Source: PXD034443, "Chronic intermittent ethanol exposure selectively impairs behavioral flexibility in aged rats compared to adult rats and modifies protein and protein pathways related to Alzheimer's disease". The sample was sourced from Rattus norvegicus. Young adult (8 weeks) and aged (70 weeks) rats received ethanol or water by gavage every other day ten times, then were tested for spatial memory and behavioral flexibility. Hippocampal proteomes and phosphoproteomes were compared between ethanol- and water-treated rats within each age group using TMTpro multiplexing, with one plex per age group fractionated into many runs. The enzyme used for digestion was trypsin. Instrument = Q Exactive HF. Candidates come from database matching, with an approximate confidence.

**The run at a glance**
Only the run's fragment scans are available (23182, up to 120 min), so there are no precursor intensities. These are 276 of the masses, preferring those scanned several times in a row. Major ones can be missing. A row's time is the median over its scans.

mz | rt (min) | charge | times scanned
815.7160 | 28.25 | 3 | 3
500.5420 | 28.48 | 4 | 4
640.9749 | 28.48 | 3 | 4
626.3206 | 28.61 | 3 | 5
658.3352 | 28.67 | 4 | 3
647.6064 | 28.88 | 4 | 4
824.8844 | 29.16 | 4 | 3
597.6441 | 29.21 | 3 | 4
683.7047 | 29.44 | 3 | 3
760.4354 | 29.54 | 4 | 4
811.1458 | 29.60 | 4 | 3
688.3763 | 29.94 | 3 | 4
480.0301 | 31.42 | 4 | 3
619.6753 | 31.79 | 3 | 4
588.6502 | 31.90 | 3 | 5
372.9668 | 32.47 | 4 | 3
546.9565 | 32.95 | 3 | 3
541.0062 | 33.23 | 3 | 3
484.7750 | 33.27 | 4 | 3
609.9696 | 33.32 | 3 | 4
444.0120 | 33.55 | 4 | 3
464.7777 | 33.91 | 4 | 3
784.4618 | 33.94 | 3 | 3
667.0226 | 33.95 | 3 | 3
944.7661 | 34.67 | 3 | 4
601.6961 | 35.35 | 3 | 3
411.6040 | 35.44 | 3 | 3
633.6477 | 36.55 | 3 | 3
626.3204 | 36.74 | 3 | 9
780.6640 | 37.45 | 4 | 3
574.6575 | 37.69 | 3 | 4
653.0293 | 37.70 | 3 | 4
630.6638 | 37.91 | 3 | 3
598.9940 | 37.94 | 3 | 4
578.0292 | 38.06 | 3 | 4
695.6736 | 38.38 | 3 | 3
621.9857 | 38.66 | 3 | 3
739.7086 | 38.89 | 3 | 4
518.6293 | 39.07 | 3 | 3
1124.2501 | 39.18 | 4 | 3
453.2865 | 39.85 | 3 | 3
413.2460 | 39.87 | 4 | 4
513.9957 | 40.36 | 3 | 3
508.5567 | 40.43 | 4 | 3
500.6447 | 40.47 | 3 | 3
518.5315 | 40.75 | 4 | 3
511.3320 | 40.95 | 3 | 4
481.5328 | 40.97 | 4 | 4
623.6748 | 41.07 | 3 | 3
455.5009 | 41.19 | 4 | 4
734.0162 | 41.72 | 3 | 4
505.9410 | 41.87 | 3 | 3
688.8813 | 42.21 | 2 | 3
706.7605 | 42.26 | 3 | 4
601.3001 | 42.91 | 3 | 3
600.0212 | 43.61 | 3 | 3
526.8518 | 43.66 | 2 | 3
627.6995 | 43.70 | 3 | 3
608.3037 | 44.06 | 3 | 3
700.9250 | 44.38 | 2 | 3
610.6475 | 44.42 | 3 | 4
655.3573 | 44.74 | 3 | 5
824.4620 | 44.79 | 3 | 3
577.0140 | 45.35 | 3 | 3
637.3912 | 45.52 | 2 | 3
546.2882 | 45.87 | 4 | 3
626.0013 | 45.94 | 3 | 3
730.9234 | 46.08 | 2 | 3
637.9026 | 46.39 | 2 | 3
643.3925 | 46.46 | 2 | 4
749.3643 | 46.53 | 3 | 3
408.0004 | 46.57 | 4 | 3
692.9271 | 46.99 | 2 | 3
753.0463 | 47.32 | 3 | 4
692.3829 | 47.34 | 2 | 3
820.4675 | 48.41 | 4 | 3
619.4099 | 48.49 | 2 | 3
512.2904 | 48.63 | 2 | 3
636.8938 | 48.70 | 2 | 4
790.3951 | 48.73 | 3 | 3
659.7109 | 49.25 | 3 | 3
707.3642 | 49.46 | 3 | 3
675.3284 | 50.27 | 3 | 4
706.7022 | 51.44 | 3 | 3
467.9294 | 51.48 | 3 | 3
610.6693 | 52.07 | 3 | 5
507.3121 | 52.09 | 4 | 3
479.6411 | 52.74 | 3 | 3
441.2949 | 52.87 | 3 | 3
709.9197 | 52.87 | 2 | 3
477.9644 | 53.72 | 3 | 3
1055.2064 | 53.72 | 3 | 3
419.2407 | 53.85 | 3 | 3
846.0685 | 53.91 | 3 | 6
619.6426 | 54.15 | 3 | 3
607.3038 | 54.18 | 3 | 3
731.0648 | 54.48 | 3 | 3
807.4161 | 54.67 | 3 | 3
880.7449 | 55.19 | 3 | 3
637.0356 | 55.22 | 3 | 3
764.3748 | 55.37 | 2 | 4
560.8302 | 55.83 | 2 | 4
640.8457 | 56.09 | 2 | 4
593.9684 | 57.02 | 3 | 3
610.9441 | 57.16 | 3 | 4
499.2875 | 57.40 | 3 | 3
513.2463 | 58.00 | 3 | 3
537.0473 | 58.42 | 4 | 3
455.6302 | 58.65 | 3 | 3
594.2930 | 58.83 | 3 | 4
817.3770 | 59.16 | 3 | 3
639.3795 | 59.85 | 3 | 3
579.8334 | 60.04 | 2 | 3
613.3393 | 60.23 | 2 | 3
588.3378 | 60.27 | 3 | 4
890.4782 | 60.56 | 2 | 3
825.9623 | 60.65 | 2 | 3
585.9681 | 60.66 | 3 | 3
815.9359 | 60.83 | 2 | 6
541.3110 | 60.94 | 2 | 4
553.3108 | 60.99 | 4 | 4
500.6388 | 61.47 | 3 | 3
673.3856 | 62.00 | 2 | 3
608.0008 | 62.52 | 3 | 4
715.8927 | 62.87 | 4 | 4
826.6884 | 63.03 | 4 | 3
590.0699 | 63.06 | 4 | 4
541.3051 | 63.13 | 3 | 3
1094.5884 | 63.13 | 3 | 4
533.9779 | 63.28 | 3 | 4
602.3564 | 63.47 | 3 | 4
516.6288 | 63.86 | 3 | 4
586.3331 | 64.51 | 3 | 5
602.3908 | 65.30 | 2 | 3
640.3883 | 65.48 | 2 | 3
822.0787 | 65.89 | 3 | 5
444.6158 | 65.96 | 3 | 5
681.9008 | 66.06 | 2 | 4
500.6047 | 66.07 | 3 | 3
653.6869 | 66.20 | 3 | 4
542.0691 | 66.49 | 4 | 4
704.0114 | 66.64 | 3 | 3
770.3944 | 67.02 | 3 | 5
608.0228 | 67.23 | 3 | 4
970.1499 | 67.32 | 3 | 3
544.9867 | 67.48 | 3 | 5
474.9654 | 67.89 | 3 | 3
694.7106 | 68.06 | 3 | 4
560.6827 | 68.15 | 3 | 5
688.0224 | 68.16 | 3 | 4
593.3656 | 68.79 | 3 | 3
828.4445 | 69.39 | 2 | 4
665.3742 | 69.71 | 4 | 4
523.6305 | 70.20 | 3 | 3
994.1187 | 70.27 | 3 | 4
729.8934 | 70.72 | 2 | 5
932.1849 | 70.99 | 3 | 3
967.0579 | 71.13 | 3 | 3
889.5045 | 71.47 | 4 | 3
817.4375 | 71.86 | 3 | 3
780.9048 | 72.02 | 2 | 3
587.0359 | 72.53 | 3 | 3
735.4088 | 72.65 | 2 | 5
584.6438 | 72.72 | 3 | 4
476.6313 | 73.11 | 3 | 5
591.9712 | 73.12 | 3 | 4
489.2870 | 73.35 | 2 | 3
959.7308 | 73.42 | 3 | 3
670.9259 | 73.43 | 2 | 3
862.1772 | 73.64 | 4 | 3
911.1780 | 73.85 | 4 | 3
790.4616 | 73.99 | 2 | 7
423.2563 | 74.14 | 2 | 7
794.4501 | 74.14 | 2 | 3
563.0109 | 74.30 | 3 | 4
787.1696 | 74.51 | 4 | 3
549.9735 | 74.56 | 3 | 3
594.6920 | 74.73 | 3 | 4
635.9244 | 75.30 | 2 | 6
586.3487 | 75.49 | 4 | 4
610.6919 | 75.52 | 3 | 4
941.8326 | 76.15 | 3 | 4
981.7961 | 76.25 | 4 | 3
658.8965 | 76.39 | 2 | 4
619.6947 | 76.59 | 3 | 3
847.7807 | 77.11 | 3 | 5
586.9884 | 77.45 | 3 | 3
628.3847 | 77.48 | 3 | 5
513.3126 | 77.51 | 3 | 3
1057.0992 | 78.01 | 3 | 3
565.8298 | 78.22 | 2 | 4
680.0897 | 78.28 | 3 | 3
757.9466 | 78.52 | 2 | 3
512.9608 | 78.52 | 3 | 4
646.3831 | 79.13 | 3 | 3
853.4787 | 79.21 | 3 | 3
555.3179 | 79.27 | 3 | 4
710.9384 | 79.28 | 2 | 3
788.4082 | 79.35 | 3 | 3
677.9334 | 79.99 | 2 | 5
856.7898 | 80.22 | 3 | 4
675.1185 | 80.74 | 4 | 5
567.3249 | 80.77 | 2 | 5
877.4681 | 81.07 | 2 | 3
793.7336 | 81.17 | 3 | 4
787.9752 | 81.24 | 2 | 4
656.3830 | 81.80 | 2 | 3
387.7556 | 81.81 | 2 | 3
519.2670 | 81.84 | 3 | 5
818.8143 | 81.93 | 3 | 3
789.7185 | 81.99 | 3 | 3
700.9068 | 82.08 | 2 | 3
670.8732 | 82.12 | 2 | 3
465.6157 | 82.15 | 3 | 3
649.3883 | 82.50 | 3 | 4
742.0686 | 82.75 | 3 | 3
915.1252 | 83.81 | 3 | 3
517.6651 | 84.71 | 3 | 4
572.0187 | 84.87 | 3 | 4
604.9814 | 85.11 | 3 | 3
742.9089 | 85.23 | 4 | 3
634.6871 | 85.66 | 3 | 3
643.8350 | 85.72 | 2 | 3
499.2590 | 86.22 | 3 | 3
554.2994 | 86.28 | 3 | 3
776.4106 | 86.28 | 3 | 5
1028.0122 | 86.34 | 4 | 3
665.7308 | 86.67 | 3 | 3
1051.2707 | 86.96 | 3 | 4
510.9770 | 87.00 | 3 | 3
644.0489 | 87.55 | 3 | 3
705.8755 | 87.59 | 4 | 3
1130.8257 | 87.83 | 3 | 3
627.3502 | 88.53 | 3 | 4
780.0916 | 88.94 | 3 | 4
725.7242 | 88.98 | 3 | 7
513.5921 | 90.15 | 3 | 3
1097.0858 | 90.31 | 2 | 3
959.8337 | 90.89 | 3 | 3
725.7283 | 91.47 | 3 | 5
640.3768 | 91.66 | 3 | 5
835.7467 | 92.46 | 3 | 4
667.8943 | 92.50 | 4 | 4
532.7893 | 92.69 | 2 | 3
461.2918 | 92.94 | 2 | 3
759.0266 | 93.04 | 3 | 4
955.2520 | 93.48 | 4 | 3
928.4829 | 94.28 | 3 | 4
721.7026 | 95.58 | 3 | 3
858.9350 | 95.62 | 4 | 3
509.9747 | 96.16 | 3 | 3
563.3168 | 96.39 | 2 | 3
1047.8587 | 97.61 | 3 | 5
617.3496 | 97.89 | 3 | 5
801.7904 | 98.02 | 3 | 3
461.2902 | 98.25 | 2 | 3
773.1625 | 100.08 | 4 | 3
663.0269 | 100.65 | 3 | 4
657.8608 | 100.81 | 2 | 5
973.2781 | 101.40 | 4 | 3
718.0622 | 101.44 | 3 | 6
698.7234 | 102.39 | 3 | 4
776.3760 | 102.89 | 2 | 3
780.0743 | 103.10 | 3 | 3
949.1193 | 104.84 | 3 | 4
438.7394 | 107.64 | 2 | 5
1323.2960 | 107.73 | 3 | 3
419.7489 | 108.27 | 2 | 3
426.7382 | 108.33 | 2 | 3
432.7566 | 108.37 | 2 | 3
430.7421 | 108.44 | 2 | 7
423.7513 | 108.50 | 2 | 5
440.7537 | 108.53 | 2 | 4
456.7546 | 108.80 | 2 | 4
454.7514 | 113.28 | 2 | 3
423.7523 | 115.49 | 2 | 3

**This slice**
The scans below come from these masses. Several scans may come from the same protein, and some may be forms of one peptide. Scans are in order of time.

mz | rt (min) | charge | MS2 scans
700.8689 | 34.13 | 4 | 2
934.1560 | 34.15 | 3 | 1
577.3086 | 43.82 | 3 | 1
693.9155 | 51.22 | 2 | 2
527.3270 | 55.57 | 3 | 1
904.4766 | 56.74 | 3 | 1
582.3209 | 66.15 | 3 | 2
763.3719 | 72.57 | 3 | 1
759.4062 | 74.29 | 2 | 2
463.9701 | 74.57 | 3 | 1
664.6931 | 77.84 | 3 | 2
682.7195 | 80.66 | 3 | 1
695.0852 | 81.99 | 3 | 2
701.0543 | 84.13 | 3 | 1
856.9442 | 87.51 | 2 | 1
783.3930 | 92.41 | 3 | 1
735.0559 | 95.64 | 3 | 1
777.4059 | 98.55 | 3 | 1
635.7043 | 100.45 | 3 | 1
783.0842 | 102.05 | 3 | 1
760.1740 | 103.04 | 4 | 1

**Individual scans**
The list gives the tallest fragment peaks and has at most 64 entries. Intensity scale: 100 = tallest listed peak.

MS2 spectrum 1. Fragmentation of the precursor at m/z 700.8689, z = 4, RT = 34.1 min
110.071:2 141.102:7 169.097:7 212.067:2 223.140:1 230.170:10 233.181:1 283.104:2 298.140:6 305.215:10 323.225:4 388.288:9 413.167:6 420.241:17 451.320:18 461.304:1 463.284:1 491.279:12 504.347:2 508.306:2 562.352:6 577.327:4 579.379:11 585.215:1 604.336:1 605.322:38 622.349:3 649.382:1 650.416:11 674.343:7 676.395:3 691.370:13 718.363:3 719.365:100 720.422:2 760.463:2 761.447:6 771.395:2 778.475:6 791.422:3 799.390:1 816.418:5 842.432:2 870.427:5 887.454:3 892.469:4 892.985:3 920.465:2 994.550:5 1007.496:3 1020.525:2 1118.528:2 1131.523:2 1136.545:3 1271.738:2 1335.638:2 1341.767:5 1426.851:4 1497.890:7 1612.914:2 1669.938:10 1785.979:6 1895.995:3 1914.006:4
Interpreted peaks: internal PA-CO (141.10) | internal PA (169.10) | internal PAE (298.14) | whole tag (305.22) | internal PAED (413.17) | b1 (420.24) | y1 (451.32) | a2 (463.28) | b2 (491.28) | internal AK[TMTpro] (504.35) | y2-NH3 (562.35) | a3 (577.33) | y2 (579.38) | internal PAEDGD (585.22) | b3 (605.32) | internal K[TMTpro]TD (649.38) | y3 (650.42) | internal GDAK[TMTpro] (676.40) | a4 (691.37) | b4 (719.37) | internal DAK[TMTpro]T (720.42) | y4-H2O (760.46) | y4-NH3 (761.45) | y4 (778.48) | b5-NH3 (799.39) | b5 (816.42) | b6-NH3 (870.43) | b6 (887.45) | y11 2+ (892.99) | y6 (994.55) | b8 (1131.52) | y7 (1426.85) | y8 (1497.89) | y9 (1612.91) | y10 (1669.94) | y12-H2O (1896.00) | y12 (1914.01)
Proposed peptides:
- [TMTpro]-DANNPAEDGDAK[TMTpro]TDQAQK[TMTpro]	99%

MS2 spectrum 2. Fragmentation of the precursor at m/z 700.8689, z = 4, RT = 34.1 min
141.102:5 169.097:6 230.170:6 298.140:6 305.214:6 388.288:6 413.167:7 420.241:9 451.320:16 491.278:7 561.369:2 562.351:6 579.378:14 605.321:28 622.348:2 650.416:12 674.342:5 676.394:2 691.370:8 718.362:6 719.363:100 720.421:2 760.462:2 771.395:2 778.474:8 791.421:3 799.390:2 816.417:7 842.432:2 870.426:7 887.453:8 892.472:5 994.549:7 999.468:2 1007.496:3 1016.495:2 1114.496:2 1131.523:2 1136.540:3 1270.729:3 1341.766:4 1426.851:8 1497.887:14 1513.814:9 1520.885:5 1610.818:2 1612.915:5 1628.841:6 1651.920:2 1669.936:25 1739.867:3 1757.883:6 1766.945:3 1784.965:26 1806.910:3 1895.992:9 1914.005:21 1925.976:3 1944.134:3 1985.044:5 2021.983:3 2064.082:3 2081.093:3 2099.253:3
The same precursor as scan 1 and at about the same time. The peaks in common include scan 1's y3, y4, y6, y7, y8, y9, y10 and y12.
Interpreted peaks: internal PA-CO (141.10) | internal PA (169.10) | internal PAE (298.14) | whole tag (305.21) | internal PAED (413.17) | b1 (420.24) | y1 (451.32) | b2 (491.28) | y2-H2O (561.37) | y2-NH3 (562.35) | y2 (579.38) | b3 (605.32) | y3 (650.42) | internal GDAK[TMTpro] (676.39) | a4 (691.37) | b4 (719.36) | internal DAK[TMTpro]T (720.42) | y4-H2O (760.46) | y4 (778.47) | b5-NH3 (799.39) | b5 (816.42) | b6-NH3 (870.43) | b6 (887.45) | y6 (994.55) | b7-NH3 (999.47) | b7 (1016.50) | b8-NH3 (1114.50) | b8 (1131.52) | y7 (1426.85) | y8 (1497.89) | y9 (1612.92) | y10-H2O (1651.92) | y10 (1669.94) | y11-H2O (1766.95) | y11 (1784.97) | b12 (1806.91) | y12-H2O (1895.99) | y12 (1914.01) | y13 (1985.04) | y14-H2O (2064.08)
Proposed peptides:
- [TMTpro]-DANNPAEDGDAK[TMTpro]TDQAQK[TMTpro]	99%

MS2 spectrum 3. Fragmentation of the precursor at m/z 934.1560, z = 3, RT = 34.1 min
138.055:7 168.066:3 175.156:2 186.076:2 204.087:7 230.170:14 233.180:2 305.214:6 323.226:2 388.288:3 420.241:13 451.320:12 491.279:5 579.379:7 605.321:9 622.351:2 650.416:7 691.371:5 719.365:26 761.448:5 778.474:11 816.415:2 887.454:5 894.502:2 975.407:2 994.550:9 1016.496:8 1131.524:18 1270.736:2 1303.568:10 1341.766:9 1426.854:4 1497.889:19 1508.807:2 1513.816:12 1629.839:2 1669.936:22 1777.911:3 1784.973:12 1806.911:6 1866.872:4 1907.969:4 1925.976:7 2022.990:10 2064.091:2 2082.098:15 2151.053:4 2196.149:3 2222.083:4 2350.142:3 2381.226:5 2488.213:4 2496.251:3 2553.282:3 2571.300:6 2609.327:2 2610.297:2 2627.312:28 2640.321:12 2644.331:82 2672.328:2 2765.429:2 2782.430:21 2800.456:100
The same neutral mass as scan 1, in a different charge state and at about the same time. Shared peaks include scan 1's y1, y2, y3, y4, y6, y7, y8 and y10.
Interpreted peaks: whole tag (305.21) | b1 (420.24) | y1 (451.32) | b2 (491.28) | y2 (579.38) | b3 (605.32) | y3 (650.42) | a4 (691.37) | b4 (719.37) | y4-NH3 (761.45) | y4 (778.47) | b5 (816.42) | b6 (887.45) | y6 (994.55) | b7 (1016.50) | b8 (1131.52) | b10 (1303.57) | y7 (1426.85) | y8 (1497.89) | y10 (1669.94) | y11 (1784.97) | b12 (1806.91) | b13 (1907.97) | b14 (2022.99) | y14-H2O (2064.09) | y14 (2082.10) | b15 (2151.05) | y15 (2196.15) | b16 (2222.08) | b17 (2350.14) | y17 (2381.23) | prec (2800.46)
Proposed peptides:
- [TMTpro]-DANNPAEDGDAK[TMTpro]TDQAQK[TMTpro]	99%

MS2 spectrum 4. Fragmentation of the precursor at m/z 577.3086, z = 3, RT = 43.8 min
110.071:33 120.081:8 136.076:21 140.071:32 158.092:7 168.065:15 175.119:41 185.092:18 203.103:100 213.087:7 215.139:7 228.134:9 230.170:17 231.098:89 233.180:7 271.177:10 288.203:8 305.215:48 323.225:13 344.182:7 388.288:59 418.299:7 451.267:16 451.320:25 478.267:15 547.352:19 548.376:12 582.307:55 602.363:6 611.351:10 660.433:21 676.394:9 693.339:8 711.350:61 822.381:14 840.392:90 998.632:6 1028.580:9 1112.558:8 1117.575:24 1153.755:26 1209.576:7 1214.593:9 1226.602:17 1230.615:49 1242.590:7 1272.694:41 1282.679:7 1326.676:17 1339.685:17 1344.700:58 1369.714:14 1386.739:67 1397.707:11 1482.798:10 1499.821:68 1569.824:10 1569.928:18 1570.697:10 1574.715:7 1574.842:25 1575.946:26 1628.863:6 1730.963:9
Interpreted peaks: imm(Y) (136.08) | y1-NH3 (158.09) | y1 (175.12) | a2 (203.10) | b2-H2O (213.09) | internal LN (228.13) | b2 (231.10) | y2-NH3 (271.18) | y2 (288.20) | whole tag (305.22) | b3 (344.18) | y3 (451.27) | internal NK[TMTpro] (547.35) | y4 (582.31) | internal LNK[TMTpro] (660.43) | internal NK[TMTpro]E (676.39) | y5-H2O (693.34) | y5 (711.35) | y6-H2O (822.38) | y6 (840.39) | y7 (1272.69) | y8-NH3 (1369.71) | y8 (1386.74) | y9-NH3 (1482.80) | y9 (1499.82) | y10 (1628.86)
Proposed peptides:
- TELNK[TMTpro]EEMYIR	99%

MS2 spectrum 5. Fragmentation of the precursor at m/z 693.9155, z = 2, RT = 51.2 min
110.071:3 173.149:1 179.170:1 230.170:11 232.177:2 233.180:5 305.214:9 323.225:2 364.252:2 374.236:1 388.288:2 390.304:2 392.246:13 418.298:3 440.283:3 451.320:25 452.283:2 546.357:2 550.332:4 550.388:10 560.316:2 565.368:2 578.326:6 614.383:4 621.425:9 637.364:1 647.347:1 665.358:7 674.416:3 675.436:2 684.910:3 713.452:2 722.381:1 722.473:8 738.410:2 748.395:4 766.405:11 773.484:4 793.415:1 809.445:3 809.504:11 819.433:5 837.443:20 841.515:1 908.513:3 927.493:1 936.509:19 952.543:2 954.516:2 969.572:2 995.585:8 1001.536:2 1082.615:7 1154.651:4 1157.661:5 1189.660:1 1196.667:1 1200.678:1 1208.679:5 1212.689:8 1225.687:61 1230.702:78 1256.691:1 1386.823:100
Interpreted peaks: whole tag (305.21) | a1 (364.25) | b1 (392.25) | y1 (451.32) | a2 (550.33) | y2 (550.39) | b2-H2O (560.32) | b2 (578.33) | y3 (621.43) | a3 (637.36) | b3-H2O (647.35) | b3 (665.36) | prec-H2O 2+ (684.91) | y4 (722.47) | a4 (738.41) | b4-H2O (748.40) | b4 (766.41) | a5 (809.45) | y5 (809.50) | b5-H2O (819.43) | b5 (837.44) | a6 (908.51) | b6 (936.51) | y6 (995.59) | prec (1386.82)
Proposed peptides:
- [TMTpro]-SWSTAVK[TMTpro]	99%

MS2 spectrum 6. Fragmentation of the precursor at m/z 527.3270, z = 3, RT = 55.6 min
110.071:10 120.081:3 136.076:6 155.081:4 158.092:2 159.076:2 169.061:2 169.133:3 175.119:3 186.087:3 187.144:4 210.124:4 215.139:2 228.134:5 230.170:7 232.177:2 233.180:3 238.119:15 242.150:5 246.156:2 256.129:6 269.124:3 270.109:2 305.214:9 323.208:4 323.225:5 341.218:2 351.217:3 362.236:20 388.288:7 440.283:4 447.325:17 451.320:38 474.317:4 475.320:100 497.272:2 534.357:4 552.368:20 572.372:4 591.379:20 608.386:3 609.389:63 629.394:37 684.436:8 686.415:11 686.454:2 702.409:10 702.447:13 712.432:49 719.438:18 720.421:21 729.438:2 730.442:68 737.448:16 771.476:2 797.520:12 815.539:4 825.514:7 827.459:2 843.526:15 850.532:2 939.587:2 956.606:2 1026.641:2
Interpreted peaks: internal PG (155.08) | internal QG-CO (158.09) | internal GT (159.08) | internal QG (186.09) | internal TL-CO (187.14) | internal TL (215.14) | internal PGT-H2O (238.12) | internal LQ (242.15) | internal PGT (256.13) | whole tag (305.21) | b1 (362.24) | a2 (447.33) | y1 (451.32) | b2 (475.32) | internal PGTLQ (497.27) | y2-H2O (534.36) | y2 (552.37) | b3 (572.37) | y3-H2O (591.38) | y3 (609.39) | b4 (629.39) | a5 (702.45) | b5-H2O (712.43) | y4-H2O (719.44) | y4-NH3 (720.42) | b5 (730.44) | y4 (737.45) | b6-H2O (825.51) | b6 (843.53) | y5 (850.53)
Proposed peptides:
- [TMTpro]-GLPGTLQGTK[TMTpro]	99%

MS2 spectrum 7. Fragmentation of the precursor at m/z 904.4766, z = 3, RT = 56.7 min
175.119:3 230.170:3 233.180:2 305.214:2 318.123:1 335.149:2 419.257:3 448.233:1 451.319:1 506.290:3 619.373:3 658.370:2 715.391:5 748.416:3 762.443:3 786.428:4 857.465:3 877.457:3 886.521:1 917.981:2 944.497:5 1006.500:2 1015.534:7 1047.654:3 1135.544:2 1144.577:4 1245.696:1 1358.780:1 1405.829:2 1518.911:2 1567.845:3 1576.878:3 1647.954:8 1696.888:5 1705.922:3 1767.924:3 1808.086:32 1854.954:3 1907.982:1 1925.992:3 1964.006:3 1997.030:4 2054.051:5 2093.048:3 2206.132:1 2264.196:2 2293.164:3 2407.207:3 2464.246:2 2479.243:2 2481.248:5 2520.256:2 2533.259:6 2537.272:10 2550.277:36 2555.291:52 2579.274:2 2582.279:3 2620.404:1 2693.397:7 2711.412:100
Interpreted peaks: y1 (175.12) | whole tag (305.21) | y2-NH3 (318.12) | y2 (335.15) | b1 (419.26) | y3 (448.23) | b2 (506.29) | b3 (619.37) | y5 (658.37) | y6 (715.39) | b4 (748.42) | y7 (786.43) | y8 (857.47) | b5 (877.46) | y14 2+ (917.98) | y9 (944.50) | b6 (1006.50) | y10 (1015.53) | b7 (1135.54) | y11 (1144.58) | b8 (1567.85) | y12 (1576.88) | b9 (1696.89) | y13 (1705.92) | b10 (1767.92) | b11 (1854.95) | b12-H2O (1907.98) | b12 (1925.99) | y15 (1964.01) | b13 (1997.03) | b14 (2054.05) | y16 (2093.05) | y17 (2206.13) | b16 (2264.20) | y18 (2293.16) | b18-NH3 (2520.26) | prec (2711.41)
Proposed peptides:
- [TMTpro]-NSIEEEEK[TMTpro]EASAAGPIIC[Carbamidomethyl]R	99%

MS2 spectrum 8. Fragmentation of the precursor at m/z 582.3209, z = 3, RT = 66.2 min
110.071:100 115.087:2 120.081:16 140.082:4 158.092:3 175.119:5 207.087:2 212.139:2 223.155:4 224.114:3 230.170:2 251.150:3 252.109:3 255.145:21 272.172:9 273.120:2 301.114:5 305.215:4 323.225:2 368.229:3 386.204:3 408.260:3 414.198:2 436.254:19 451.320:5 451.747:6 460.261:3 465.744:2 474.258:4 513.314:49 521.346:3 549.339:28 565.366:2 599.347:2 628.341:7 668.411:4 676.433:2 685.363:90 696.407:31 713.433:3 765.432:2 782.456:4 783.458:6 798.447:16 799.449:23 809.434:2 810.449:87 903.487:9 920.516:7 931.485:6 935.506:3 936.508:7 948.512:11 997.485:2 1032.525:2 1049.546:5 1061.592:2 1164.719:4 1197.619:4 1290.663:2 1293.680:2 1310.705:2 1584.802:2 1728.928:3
Interpreted peaks: imm(H) (110.07) | imm(F) (120.08) | y1-NH3 (158.09) | y1 (175.12) | internal HI-CO (223.16) | internal NH-CO (224.11) | internal HI (251.15) | internal NH (252.11) | y2-NH3 (255.15) | y2 (272.17) | internal GDGA (301.11) | whole tag (305.22) | y3-NH3 (368.23) | a1 (408.26) | b1 (436.25) | b5-NH3 2+ (465.74) | b5 2+ (474.26) | y5 (513.31) | a2 (521.35) | b2 (549.34) | y6 (628.34) | a3 (668.41) | y7 (685.36) | b3 (696.41) | a4 (782.46) | y8 (798.45) | b4 (810.45) | y9 (935.51) | y10-NH3 (1032.53) | y10 (1049.55)
Proposed peptides:
- [TMTpro]-MLFNHIGDGALPR	99%

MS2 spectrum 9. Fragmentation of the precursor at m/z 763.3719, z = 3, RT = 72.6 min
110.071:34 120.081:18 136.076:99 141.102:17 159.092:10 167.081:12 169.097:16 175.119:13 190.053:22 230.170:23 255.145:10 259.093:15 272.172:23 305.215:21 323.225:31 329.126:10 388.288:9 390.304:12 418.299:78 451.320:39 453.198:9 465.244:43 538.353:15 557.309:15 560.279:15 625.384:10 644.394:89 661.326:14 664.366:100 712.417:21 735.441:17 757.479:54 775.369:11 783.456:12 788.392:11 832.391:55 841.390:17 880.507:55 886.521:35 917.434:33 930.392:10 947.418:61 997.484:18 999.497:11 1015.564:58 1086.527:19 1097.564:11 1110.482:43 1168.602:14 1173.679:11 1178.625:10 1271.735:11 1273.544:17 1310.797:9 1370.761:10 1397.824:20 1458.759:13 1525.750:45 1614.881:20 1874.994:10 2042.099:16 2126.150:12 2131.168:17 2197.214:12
Interpreted peaks: imm(Y) (136.08) | y1 (175.12) | y2-NH3 (255.15) | internal EE (259.09) | y2 (272.17) | whole tag (305.22) | a1 (390.30) | b1 (418.30) | y5 (560.28) | b3 (644.39) | y6 (661.33) | b4 (757.48) | y7 (775.37) | y8 (832.39) | b5 (886.52) | y9-NH3 (930.39) | y9 (947.42) | b6 (1015.56) | y10 (1110.48) | b7 (1178.63) | y11 (1273.54)
Proposed peptides:
- [TMTpro]-LPEIEEYYDGNTSSNPR	99%

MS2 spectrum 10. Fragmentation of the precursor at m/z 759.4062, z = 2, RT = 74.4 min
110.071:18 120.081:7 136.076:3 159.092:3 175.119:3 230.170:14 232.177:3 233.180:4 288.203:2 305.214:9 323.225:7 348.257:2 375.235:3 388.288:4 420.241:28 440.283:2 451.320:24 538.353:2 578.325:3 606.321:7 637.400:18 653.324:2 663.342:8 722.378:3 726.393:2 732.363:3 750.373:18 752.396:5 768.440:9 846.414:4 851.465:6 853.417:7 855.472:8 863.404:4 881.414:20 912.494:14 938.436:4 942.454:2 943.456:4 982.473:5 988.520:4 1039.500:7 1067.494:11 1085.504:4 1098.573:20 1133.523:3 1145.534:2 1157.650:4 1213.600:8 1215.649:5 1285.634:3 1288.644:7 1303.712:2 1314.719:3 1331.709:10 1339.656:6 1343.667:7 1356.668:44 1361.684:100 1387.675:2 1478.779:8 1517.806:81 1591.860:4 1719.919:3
Interpreted peaks: imm(W) (159.09) | whole tag (305.21) | b1 (420.24) | y1 (451.32) | a2 (578.33) | b2 (606.32) | y2 (637.40) | b3 (663.34) | a4 (722.38) | b4-H2O (732.36) | b4 (750.37) | y3 (768.44) | a5 (853.42) | y4 (855.47) | b5-H2O (863.40) | b5 (881.41) | y5 (912.49) | a6 (1039.50) | b6 (1067.49) | y6 (1098.57) | prec (1517.81)
Proposed peptides:
- [TMTpro]-DWGSMWK[TMTpro]	99%

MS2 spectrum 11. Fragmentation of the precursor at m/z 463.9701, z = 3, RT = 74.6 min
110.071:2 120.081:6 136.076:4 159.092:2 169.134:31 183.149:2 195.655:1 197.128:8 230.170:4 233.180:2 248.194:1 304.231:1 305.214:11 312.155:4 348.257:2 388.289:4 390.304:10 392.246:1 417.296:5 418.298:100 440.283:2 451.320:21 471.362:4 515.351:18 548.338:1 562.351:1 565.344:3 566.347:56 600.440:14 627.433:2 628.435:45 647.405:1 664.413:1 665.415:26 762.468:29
Interpreted peaks: internal PV-CO (169.13) | internal PV (197.13) | whole tag (305.21) | internal PVD (312.16) | a1 (390.30) | b1 (418.30) | y1 (451.32) | b2 (515.35) | y2-H2O (548.34) | y2 (566.35) | a3 (600.44) | b3 (628.44) | y3-H2O (647.41) | y3 (665.42) | y4 (762.47)
Proposed peptides:
- [TMTpro]-LPIPVDK[TMTpro]	95%
- [TMTpro]-LPLPVDK[TMTpro]	5%
These differ only by I and L, which have the same mass.

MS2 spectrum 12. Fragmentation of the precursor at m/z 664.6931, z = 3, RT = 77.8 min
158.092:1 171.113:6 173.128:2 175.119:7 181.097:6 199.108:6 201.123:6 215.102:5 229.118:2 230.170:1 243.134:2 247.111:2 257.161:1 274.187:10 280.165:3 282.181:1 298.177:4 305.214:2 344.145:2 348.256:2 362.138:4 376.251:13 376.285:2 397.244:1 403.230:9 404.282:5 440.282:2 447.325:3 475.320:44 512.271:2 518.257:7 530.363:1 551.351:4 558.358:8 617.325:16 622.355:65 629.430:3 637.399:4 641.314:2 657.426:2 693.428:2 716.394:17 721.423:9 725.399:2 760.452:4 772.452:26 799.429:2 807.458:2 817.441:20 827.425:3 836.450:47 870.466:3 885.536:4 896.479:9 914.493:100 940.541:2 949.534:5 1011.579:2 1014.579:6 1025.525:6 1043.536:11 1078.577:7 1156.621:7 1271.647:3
Interpreted peaks: y1-NH3 (158.09) | internal PT-CO (171.11) | internal TV-CO (173.13) | y1 (175.12) | internal PT-H2O (181.10) | internal PT (199.11) | internal TV (201.12) | internal VD (215.10) | internal DL (229.12) | internal LE (243.13) | internal VM[Oxidation] (247.11) | y2-NH3 (257.16) | y2 (274.19) | internal PTV-H2O (280.17) | internal PTV (298.18) | whole tag (305.21) | internal VDE (344.15) | a1 (348.26) | internal M[Oxidation]VD (362.14) | b1 (376.25) | internal PTVV (397.24) | y3 (403.23) | a2 (447.33) | b2 (475.32) | internal PTVVD (512.27) | y4 (518.26) | b3-CH4SO (558.36) | y5 (617.33) | b3 (622.36) | internal PTVVDE (641.31) | b4-CH4SO (657.43) | a4 (693.43) | y6 (716.39) | b4 (721.42) | b5-CH4SO (772.45) | y7-H2O (799.43) | y7 (817.44) | b5 (836.45) | b6-CH4SO (885.54) | y8-H2O (896.48) | y8 (914.49) | b6 (949.53) | b7-CH4SO (1014.58) | y9-H2O (1025.53) | y9 (1043.54) | b7 (1078.58) | y10 (1156.62) | y11 (1271.65)
Proposed peptides:
- [TMTpro]-AVM[Oxidation]VDLEPTVVDEVR	99%

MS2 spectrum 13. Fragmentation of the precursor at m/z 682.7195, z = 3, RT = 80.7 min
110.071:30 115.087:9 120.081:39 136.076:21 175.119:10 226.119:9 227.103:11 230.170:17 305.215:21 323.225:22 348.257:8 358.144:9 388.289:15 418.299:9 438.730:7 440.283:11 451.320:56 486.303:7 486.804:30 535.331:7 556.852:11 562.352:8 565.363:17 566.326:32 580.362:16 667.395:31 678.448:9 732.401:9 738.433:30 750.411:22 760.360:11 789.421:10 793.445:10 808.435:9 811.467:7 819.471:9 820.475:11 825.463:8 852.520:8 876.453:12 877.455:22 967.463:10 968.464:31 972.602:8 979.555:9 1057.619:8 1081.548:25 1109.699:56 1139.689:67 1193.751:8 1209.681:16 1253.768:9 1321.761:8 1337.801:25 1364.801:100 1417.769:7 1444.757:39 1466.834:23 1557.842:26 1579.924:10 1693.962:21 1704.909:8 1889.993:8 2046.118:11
Interpreted peaks: imm(F) (120.08) | whole tag (305.22) | y1 (451.32) | y2-H2O (562.35) | b2 (566.33) | y2 (580.36) | y3 (667.40) | b4-H2O (732.40) | y4 (738.43) | b4 (750.41) | b5-H2O (789.42) | b6 (967.46) | b6 isotope (968.46)
Proposed peptides:
- [TMTpro]-FNPSGC[Carbamidomethyl]LLLASEK[TMTpro] isolated at M+2	99%

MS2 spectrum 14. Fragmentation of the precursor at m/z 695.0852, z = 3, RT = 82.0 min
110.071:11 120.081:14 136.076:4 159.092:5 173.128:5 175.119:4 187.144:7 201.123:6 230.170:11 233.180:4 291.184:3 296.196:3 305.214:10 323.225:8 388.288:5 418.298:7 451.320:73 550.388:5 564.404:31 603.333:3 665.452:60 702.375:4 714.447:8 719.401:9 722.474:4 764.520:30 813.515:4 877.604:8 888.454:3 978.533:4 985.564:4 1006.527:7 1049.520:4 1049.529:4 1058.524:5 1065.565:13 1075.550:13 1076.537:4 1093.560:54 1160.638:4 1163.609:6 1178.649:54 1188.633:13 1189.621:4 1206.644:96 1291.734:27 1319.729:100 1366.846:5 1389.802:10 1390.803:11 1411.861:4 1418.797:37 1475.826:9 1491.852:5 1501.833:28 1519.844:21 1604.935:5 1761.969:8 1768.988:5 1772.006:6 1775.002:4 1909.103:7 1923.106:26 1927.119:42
Interpreted peaks: imm(W) (159.09) | internal SL-CO (173.13) | internal SL (201.12) | whole tag (305.21) | y1 (451.32) | y2 (564.40) | y3 (665.45) | b3-NH3 (702.38) | b3 (719.40) | y4 (764.52) | y5 (877.60) | b4-NH3 (888.45) | a5 (978.53) | b5 (1006.53) | a6 (1065.57) | b6-H2O (1075.55) | b6-NH3 (1076.54) | b6 (1093.56) | a7 (1178.65) | b7-H2O (1188.63) | b7-NH3 (1189.62) | b7 (1206.64) | a8 (1291.73) | b8 (1319.73) | a9 (1390.80) | b9 (1418.80) | a10 (1491.85) | b10-H2O (1501.83) | b10 (1519.84) | y11-H2O (1604.94)
Proposed peptides:
- [TMTpro]-REEWTSLLVTIK[TMTpro]	99%

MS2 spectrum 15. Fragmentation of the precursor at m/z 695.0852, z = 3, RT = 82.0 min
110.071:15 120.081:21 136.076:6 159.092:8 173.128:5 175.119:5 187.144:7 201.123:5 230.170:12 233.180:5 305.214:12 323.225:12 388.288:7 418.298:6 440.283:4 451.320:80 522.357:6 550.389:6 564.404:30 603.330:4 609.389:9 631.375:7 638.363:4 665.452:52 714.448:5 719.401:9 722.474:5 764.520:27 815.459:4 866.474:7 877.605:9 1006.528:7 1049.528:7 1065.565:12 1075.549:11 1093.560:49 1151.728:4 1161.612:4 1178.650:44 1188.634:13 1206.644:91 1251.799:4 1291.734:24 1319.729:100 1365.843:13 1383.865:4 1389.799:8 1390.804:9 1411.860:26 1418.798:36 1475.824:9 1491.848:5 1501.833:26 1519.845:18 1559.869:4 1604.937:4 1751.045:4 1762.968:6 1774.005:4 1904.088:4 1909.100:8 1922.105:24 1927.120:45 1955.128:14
The same precursor as scan 14 and at about the same time. Recurring here: scan 14's b8, b9, b10, y1, y2, y3, y4 and y5.
Interpreted peaks: imm(W) (159.09) | internal SL-CO (173.13) | internal SL (201.12) | whole tag (305.21) | y1 (451.32) | y2 (564.40) | y3 (665.45) | b3 (719.40) | y4 (764.52) | y5 (877.61) | b5 (1006.53) | a6 (1065.57) | b6-H2O (1075.55) | b6 (1093.56) | a7 (1178.65) | b7-H2O (1188.63) | b7 (1206.64) | a8 (1291.73) | b8 (1319.73) | a9 (1390.80) | b9 (1418.80) | a10 (1491.85) | b10-H2O (1501.83) | b10 (1519.85) | y11-H2O (1604.94)
Proposed peptides:
- [TMTpro]-REEWTSLLVTIK[TMTpro]	99%

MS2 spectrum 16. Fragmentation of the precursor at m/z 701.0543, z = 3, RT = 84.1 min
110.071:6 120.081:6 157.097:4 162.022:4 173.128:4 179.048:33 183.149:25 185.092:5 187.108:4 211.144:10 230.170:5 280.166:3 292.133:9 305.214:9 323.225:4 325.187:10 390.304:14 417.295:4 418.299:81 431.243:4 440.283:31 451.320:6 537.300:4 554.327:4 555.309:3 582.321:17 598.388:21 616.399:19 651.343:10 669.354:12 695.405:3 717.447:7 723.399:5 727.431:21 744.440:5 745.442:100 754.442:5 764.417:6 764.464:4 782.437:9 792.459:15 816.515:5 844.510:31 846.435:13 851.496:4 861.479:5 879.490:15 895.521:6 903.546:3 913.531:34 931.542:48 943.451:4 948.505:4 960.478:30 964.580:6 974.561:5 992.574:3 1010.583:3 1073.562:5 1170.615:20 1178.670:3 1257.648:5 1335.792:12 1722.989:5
Interpreted peaks: no assignments
Proposed peptides: unassigned

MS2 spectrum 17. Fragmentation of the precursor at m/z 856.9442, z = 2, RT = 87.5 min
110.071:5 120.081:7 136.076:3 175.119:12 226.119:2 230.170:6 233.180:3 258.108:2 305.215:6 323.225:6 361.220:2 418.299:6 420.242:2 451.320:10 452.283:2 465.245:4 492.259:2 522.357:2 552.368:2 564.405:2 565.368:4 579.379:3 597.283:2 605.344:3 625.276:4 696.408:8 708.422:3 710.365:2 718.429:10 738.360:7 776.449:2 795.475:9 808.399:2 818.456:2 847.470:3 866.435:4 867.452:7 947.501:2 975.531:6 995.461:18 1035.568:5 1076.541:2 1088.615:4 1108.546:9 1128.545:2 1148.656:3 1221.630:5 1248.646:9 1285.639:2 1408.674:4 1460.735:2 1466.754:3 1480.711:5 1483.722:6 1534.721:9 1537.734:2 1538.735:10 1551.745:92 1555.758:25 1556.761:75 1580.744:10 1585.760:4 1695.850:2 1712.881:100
Interpreted peaks: y1 (175.12) | whole tag (305.22) | y3 (361.22) | b1 (465.25) | y4 (492.26) | a2 (597.28) | y5 (605.34) | b2 (625.28) | a3 (710.37) | y6 (718.43) | b3 (738.36) | y7 (847.47) | y8 (975.53) | b5 (995.46) | y9 (1088.62) | b6 (1108.55) | b7 (1221.63) | y10 (1248.65) | prec (1712.88)
Proposed peptides:
- [TMTpro]-C[Carbamidomethyl]C[Carbamidomethyl]IQELLMSVR	99%

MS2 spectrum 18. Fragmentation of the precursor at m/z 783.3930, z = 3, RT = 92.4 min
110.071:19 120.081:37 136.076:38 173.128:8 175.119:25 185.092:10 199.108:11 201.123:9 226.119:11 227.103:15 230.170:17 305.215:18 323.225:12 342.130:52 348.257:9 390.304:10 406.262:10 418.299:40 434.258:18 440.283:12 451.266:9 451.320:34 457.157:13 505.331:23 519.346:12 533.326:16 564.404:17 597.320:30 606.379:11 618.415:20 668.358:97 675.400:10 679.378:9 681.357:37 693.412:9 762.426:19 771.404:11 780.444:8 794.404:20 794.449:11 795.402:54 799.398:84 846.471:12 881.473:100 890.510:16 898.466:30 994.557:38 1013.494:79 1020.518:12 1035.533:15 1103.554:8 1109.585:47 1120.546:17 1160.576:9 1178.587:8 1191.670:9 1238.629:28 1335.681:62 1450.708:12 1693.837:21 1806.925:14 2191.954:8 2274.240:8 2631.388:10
Interpreted peaks: imm(Y) (136.08) | internal IS-CO (173.13) | y1 (175.12) | internal PE-CO (199.11) | internal IS (201.12) | internal PE (227.10) | whole tag (305.22) | internal DPE (342.13) | a1 (406.26) | b1 (434.26) | y3 (451.27) | internal DPED (457.16) | b2 (597.32) | b3 (668.36) | y5 (681.36) | a4 (771.40) | y6 (794.45) | b4 (799.40) | y7 (881.47) | b5 (898.47) | y8 (994.56) | b6 (1013.49) | y9 (1109.59) | y10 (1238.63) | y11 (1335.68) | y12 (1450.71)
Proposed peptides:
- [TMTpro]-EYAMVDPEDISITELYR	99%

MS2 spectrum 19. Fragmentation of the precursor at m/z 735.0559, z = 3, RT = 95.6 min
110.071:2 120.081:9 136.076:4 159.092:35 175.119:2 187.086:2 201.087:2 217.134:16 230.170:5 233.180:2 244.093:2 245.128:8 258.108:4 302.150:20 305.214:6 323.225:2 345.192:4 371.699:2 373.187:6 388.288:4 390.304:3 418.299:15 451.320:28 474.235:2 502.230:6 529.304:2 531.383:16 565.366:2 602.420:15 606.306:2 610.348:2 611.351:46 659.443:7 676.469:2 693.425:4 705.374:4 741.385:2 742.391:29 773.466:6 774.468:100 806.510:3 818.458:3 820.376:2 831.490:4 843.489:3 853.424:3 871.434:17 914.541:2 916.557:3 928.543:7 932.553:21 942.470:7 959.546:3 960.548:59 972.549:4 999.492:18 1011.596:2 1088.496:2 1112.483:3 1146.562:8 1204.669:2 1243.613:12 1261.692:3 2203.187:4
Interpreted peaks: imm(F) (120.08) | imm(W) (159.09) | internal AE (201.09) | internal PF-CO (217.13) | internal AGD (244.09) | internal PF (245.13) | internal GAE (258.11) | internal PFG (302.15) | whole tag (305.21) | y3 2+ (371.70) | internal PFGA (373.19) | a1 (390.30) | b1 (418.30) | y1 (451.32) | internal PFGAE (502.23) | b2 (531.38) | b3 (602.42) | y2 (611.35) | b4 (659.44) | y3 (742.39) | b5 (774.47) | y4-H2O (853.42) | y4 (871.43) | a6 (932.55) | y5 (942.47) | b6 (960.55) | y6 (999.49) | y7 (1146.56) | b8 (1204.67) | y8 (1243.61) | b9 (1261.69)
Proposed peptides:
- [TMTpro]-LLAGDWPFGAEMC[Carbamidomethyl]K[TMTpro]	99%

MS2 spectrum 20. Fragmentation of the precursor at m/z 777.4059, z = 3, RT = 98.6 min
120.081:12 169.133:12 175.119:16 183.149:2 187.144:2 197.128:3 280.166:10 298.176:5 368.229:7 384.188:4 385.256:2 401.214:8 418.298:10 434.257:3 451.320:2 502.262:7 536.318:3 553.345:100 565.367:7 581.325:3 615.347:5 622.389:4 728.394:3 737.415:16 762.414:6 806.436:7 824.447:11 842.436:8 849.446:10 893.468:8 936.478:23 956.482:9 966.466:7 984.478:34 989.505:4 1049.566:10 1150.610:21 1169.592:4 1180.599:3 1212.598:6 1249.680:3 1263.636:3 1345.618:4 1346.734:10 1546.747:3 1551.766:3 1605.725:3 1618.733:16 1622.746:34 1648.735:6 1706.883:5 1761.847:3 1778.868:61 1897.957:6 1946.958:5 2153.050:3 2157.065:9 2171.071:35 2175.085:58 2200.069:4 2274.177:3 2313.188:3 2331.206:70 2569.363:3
Interpreted peaks: imm(F) (120.08) | y1 (175.12) | internal PVT-H2O (280.17) | internal PVT (298.18) | y3-NH3 (384.19) | y3 (401.21) | b1 (418.30) | y4 (502.26) | b2 (565.37) | y5 (615.35) | b3 (622.39) | b4 (737.42) | y6 (762.41) | b5-H2O (806.44) | b5 (824.45) | y7 (849.45) | y8 (936.48) | a6 (956.48) | b6-H2O (966.47) | b6 (984.48) | y9 (1049.57) | y10 (1150.61) | b8 (1180.60) | y11 (1249.68) | b9-H2O (1263.64) | y12 (1346.73)
Proposed peptides:
- [TMTpro]-LFGDSC[Carbamidomethyl]PVTLSSFLTPER	99%

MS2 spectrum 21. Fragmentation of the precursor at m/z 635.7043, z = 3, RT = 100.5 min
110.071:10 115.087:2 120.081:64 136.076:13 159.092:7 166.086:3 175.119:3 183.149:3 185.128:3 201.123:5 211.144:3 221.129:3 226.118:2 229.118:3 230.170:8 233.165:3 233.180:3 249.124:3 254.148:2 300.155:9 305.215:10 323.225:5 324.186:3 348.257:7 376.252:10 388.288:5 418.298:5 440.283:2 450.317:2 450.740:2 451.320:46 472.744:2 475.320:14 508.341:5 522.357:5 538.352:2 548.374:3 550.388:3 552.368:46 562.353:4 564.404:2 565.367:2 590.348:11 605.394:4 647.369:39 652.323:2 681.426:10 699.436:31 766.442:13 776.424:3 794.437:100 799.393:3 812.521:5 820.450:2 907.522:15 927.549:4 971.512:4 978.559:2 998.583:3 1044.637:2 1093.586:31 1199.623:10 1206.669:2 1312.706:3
Interpreted peaks: imm(F) (120.08) | internal LA (185.13) | internal DL-CO (201.12) | internal FT-CO (221.13) | internal DL (229.12) | internal FT (249.12) | internal LAD (300.16) | whole tag (305.22) | a1 (348.26) | b1 (376.25) | y1 (451.32) | b2 (475.32) | y2 (552.37) | a3 (562.35) | b3 (590.35) | b4 (647.37) | y3-H2O (681.43) | y3 (699.44) | a5 (766.44) | b5-H2O (776.42) | b5 (794.44) | y4 (812.52) | b6 (907.52) | y5 (927.55) | b7 (978.56) | y6 (998.58) | b8 (1093.59) | b9 (1206.67)
Proposed peptides:
- [TMTpro]-AVN[Deamidated]GFLADLFTK[TMTpro]	99%

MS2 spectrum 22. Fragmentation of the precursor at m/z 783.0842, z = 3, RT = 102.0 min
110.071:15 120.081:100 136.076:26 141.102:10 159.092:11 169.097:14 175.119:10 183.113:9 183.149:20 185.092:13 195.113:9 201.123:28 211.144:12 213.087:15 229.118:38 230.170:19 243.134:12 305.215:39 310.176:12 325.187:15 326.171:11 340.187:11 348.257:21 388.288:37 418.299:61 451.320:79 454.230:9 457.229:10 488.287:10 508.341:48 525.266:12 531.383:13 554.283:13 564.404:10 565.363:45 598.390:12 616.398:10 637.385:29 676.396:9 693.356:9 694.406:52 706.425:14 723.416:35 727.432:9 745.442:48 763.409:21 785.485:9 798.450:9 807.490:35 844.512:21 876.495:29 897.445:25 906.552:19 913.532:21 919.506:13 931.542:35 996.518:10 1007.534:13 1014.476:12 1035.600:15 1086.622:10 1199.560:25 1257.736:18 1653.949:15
Interpreted peaks: a2 (201.12) | b2 (229.12) | whole tag (305.22) | b3-H2O (310.18) | internal PLE (340.19) | y1 (451.32) | internal PLEN (454.23) | b4 (457.23) | internal PLENA (525.27) | y2 (565.36) | y3-H2O (676.40) | y3 (694.41) | y4 (807.49) | y5 (906.55) | b9 (1014.48) | y6 (1035.60) | b11 (1199.56)
Proposed peptides:
- EVVEMSPLENAIEVLENK[TMTpro]	99%

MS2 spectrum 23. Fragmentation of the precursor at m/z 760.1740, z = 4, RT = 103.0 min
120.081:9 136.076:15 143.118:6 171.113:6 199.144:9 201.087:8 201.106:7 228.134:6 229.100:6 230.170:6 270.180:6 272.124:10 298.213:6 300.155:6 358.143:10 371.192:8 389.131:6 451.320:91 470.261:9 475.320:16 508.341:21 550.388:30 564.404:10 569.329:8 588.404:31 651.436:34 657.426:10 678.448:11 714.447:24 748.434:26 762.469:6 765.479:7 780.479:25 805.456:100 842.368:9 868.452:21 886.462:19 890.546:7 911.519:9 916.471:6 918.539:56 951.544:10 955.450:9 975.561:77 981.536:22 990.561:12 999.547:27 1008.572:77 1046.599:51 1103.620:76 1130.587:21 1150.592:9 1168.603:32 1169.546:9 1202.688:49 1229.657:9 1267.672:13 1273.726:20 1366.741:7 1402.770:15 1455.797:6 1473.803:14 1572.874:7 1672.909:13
Interpreted peaks: internal GL-CO (143.12) | internal GL (171.11) | internal VV (199.14) | internal AE (201.09) | internal PM-CO (201.11) | internal GLG (228.13) | internal PM (229.10) | internal AVV (270.18) | internal AEA (272.12) | internal VVV (298.21) | internal VAE (300.16) | internal PME (358.14) | internal VAEA (371.19) | internal C[Carbamidomethyl]PM (389.13) | y1 (451.32) | b2 (475.32) | y2 (550.39) | b3 (588.40) | y3 (651.44) | b4 (748.43) | y4-H2O (762.47) | y4 (780.48) | b5 (805.46) | a6 (890.55) | y5 (911.52) | b6 (918.54) | b7 (975.56) | y6-H2O (990.56) | y6 (1008.57) | b8 (1046.60) | b9 (1103.62) | y7-H2O (1150.59) | y7 (1168.60) | b10 (1202.69) | y8 (1267.67) | b11 (1273.73) | y9 (1366.74) | b12 (1402.77) | b13-H2O (1455.80) | b13 (1473.80) | b14 (1572.87)
Proposed peptides:
- [TMTpro]-GLLC[Carbamidomethyl]GLGAGVAEAVVVVC[Carbamidomethyl]PMETVK[TMTpro]	99%

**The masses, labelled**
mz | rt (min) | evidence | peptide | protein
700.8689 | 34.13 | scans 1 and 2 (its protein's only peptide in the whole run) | [TMTpro]-DANNPAEDGDAK[TMTpro]TDQAQK[TMTpro] | Hmgn2 (rests on one peptide)
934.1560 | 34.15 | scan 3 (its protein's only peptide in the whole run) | [TMTpro]-DANNPAEDGDAK[TMTpro]TDQAQK[TMTpro] | Hmgn2 (rests on one peptide)
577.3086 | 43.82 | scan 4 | TELNK[TMTpro]EEMYIR | Dock4
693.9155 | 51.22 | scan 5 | [TMTpro]-SWSTAVK[TMTpro] | Man2c1
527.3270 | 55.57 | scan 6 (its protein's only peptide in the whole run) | [TMTpro]-GLPGTLQGTK[TMTpro] | Foxred1 (rests on one peptide)
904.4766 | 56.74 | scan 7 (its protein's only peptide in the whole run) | [TMTpro]-NSIEEEEK[TMTpro]EASAAGPIIC[Carbamidomethyl]R | Slc2a13 (rests on one peptide)
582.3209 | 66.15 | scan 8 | [TMTpro]-MLFNHIGDGALPR | Dock4
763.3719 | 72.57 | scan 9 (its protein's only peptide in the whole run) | [TMTpro]-LPEIEEYYDGNTSSNPR | Ddx50 (rests on one peptide)
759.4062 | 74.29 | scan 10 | [TMTpro]-DWGSMWK[TMTpro] | Dock4
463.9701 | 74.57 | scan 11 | [TMTpro]-LPIPVDK[TMTpro] | Dock4
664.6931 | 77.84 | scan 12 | [TMTpro]-AVM[Oxidation]VDLEPTVVDEVR | Tuba8
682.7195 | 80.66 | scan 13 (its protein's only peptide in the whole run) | [TMTpro]-FNPSGC[Carbamidomethyl]LLLASEK[TMTpro] isolated at M+2 | Foxred1 (rests on one peptide)
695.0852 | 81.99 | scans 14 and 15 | [TMTpro]-REEWTSLLVTIK[TMTpro] | Depdc5
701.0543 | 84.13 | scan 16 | unknown | -
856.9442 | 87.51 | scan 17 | [TMTpro]-C[Carbamidomethyl]C[Carbamidomethyl]IQELLMSVR | Dock4
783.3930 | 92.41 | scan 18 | [TMTpro]-EYAMVDPEDISITELYR | Dock4
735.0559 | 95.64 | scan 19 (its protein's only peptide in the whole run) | [TMTpro]-LLAGDWPFGAEMC[Carbamidomethyl]K[TMTpro] | Ednrb (rests on one peptide)
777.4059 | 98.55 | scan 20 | [TMTpro]-LFGDSC[Carbamidomethyl]PVTLSSFLTPER | Man2c1
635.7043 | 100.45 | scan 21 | [TMTpro]-AVN[Deamidated]GFLADLFTK[TMTpro] | Depdc5
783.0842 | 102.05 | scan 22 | EVVEMSPLENAIEVLENK[TMTpro] | Dock4
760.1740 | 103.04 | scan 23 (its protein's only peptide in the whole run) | [TMTpro]-GLLC[Carbamidomethyl]GLGAGVAEAVVVVC[Carbamidomethyl]PMETVK[TMTpro] | Slc25a1 (rests on one peptide)

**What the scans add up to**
- Scans 4, 8, 10, 11, 17, 18 and 22: 7 peptides of Dedicator of cytokinesis protein 4 (Dock4, A0A8I5ZNR8). These scans cover residues 95-101, 166-182, 473-479, 733-743, 1200-1210, 1471-1488 and 1746-1758 of its 1978 residues.
- Scans 5 and 20: 2 peptides of Alpha-mannosidase 2C1 (Man2c1, P21139). These scans cover residues 35-52 and 278-284 of its 1040 residues.
- Scans 6 and 13: 2 peptides of FAD-dependent oxidoreductase domain-containing protein 1 (Foxred1, A6JYJ8). These scans cover residues 155-167 and 308-317 of its 487 residues.
- Scans 14, 15 and 21: 2 peptides of GATOR1 complex protein DEPDC5 (Depdc5, A0A8I5YBC5). These scans cover residues 195-206 and 264-275 of its 1600 residues.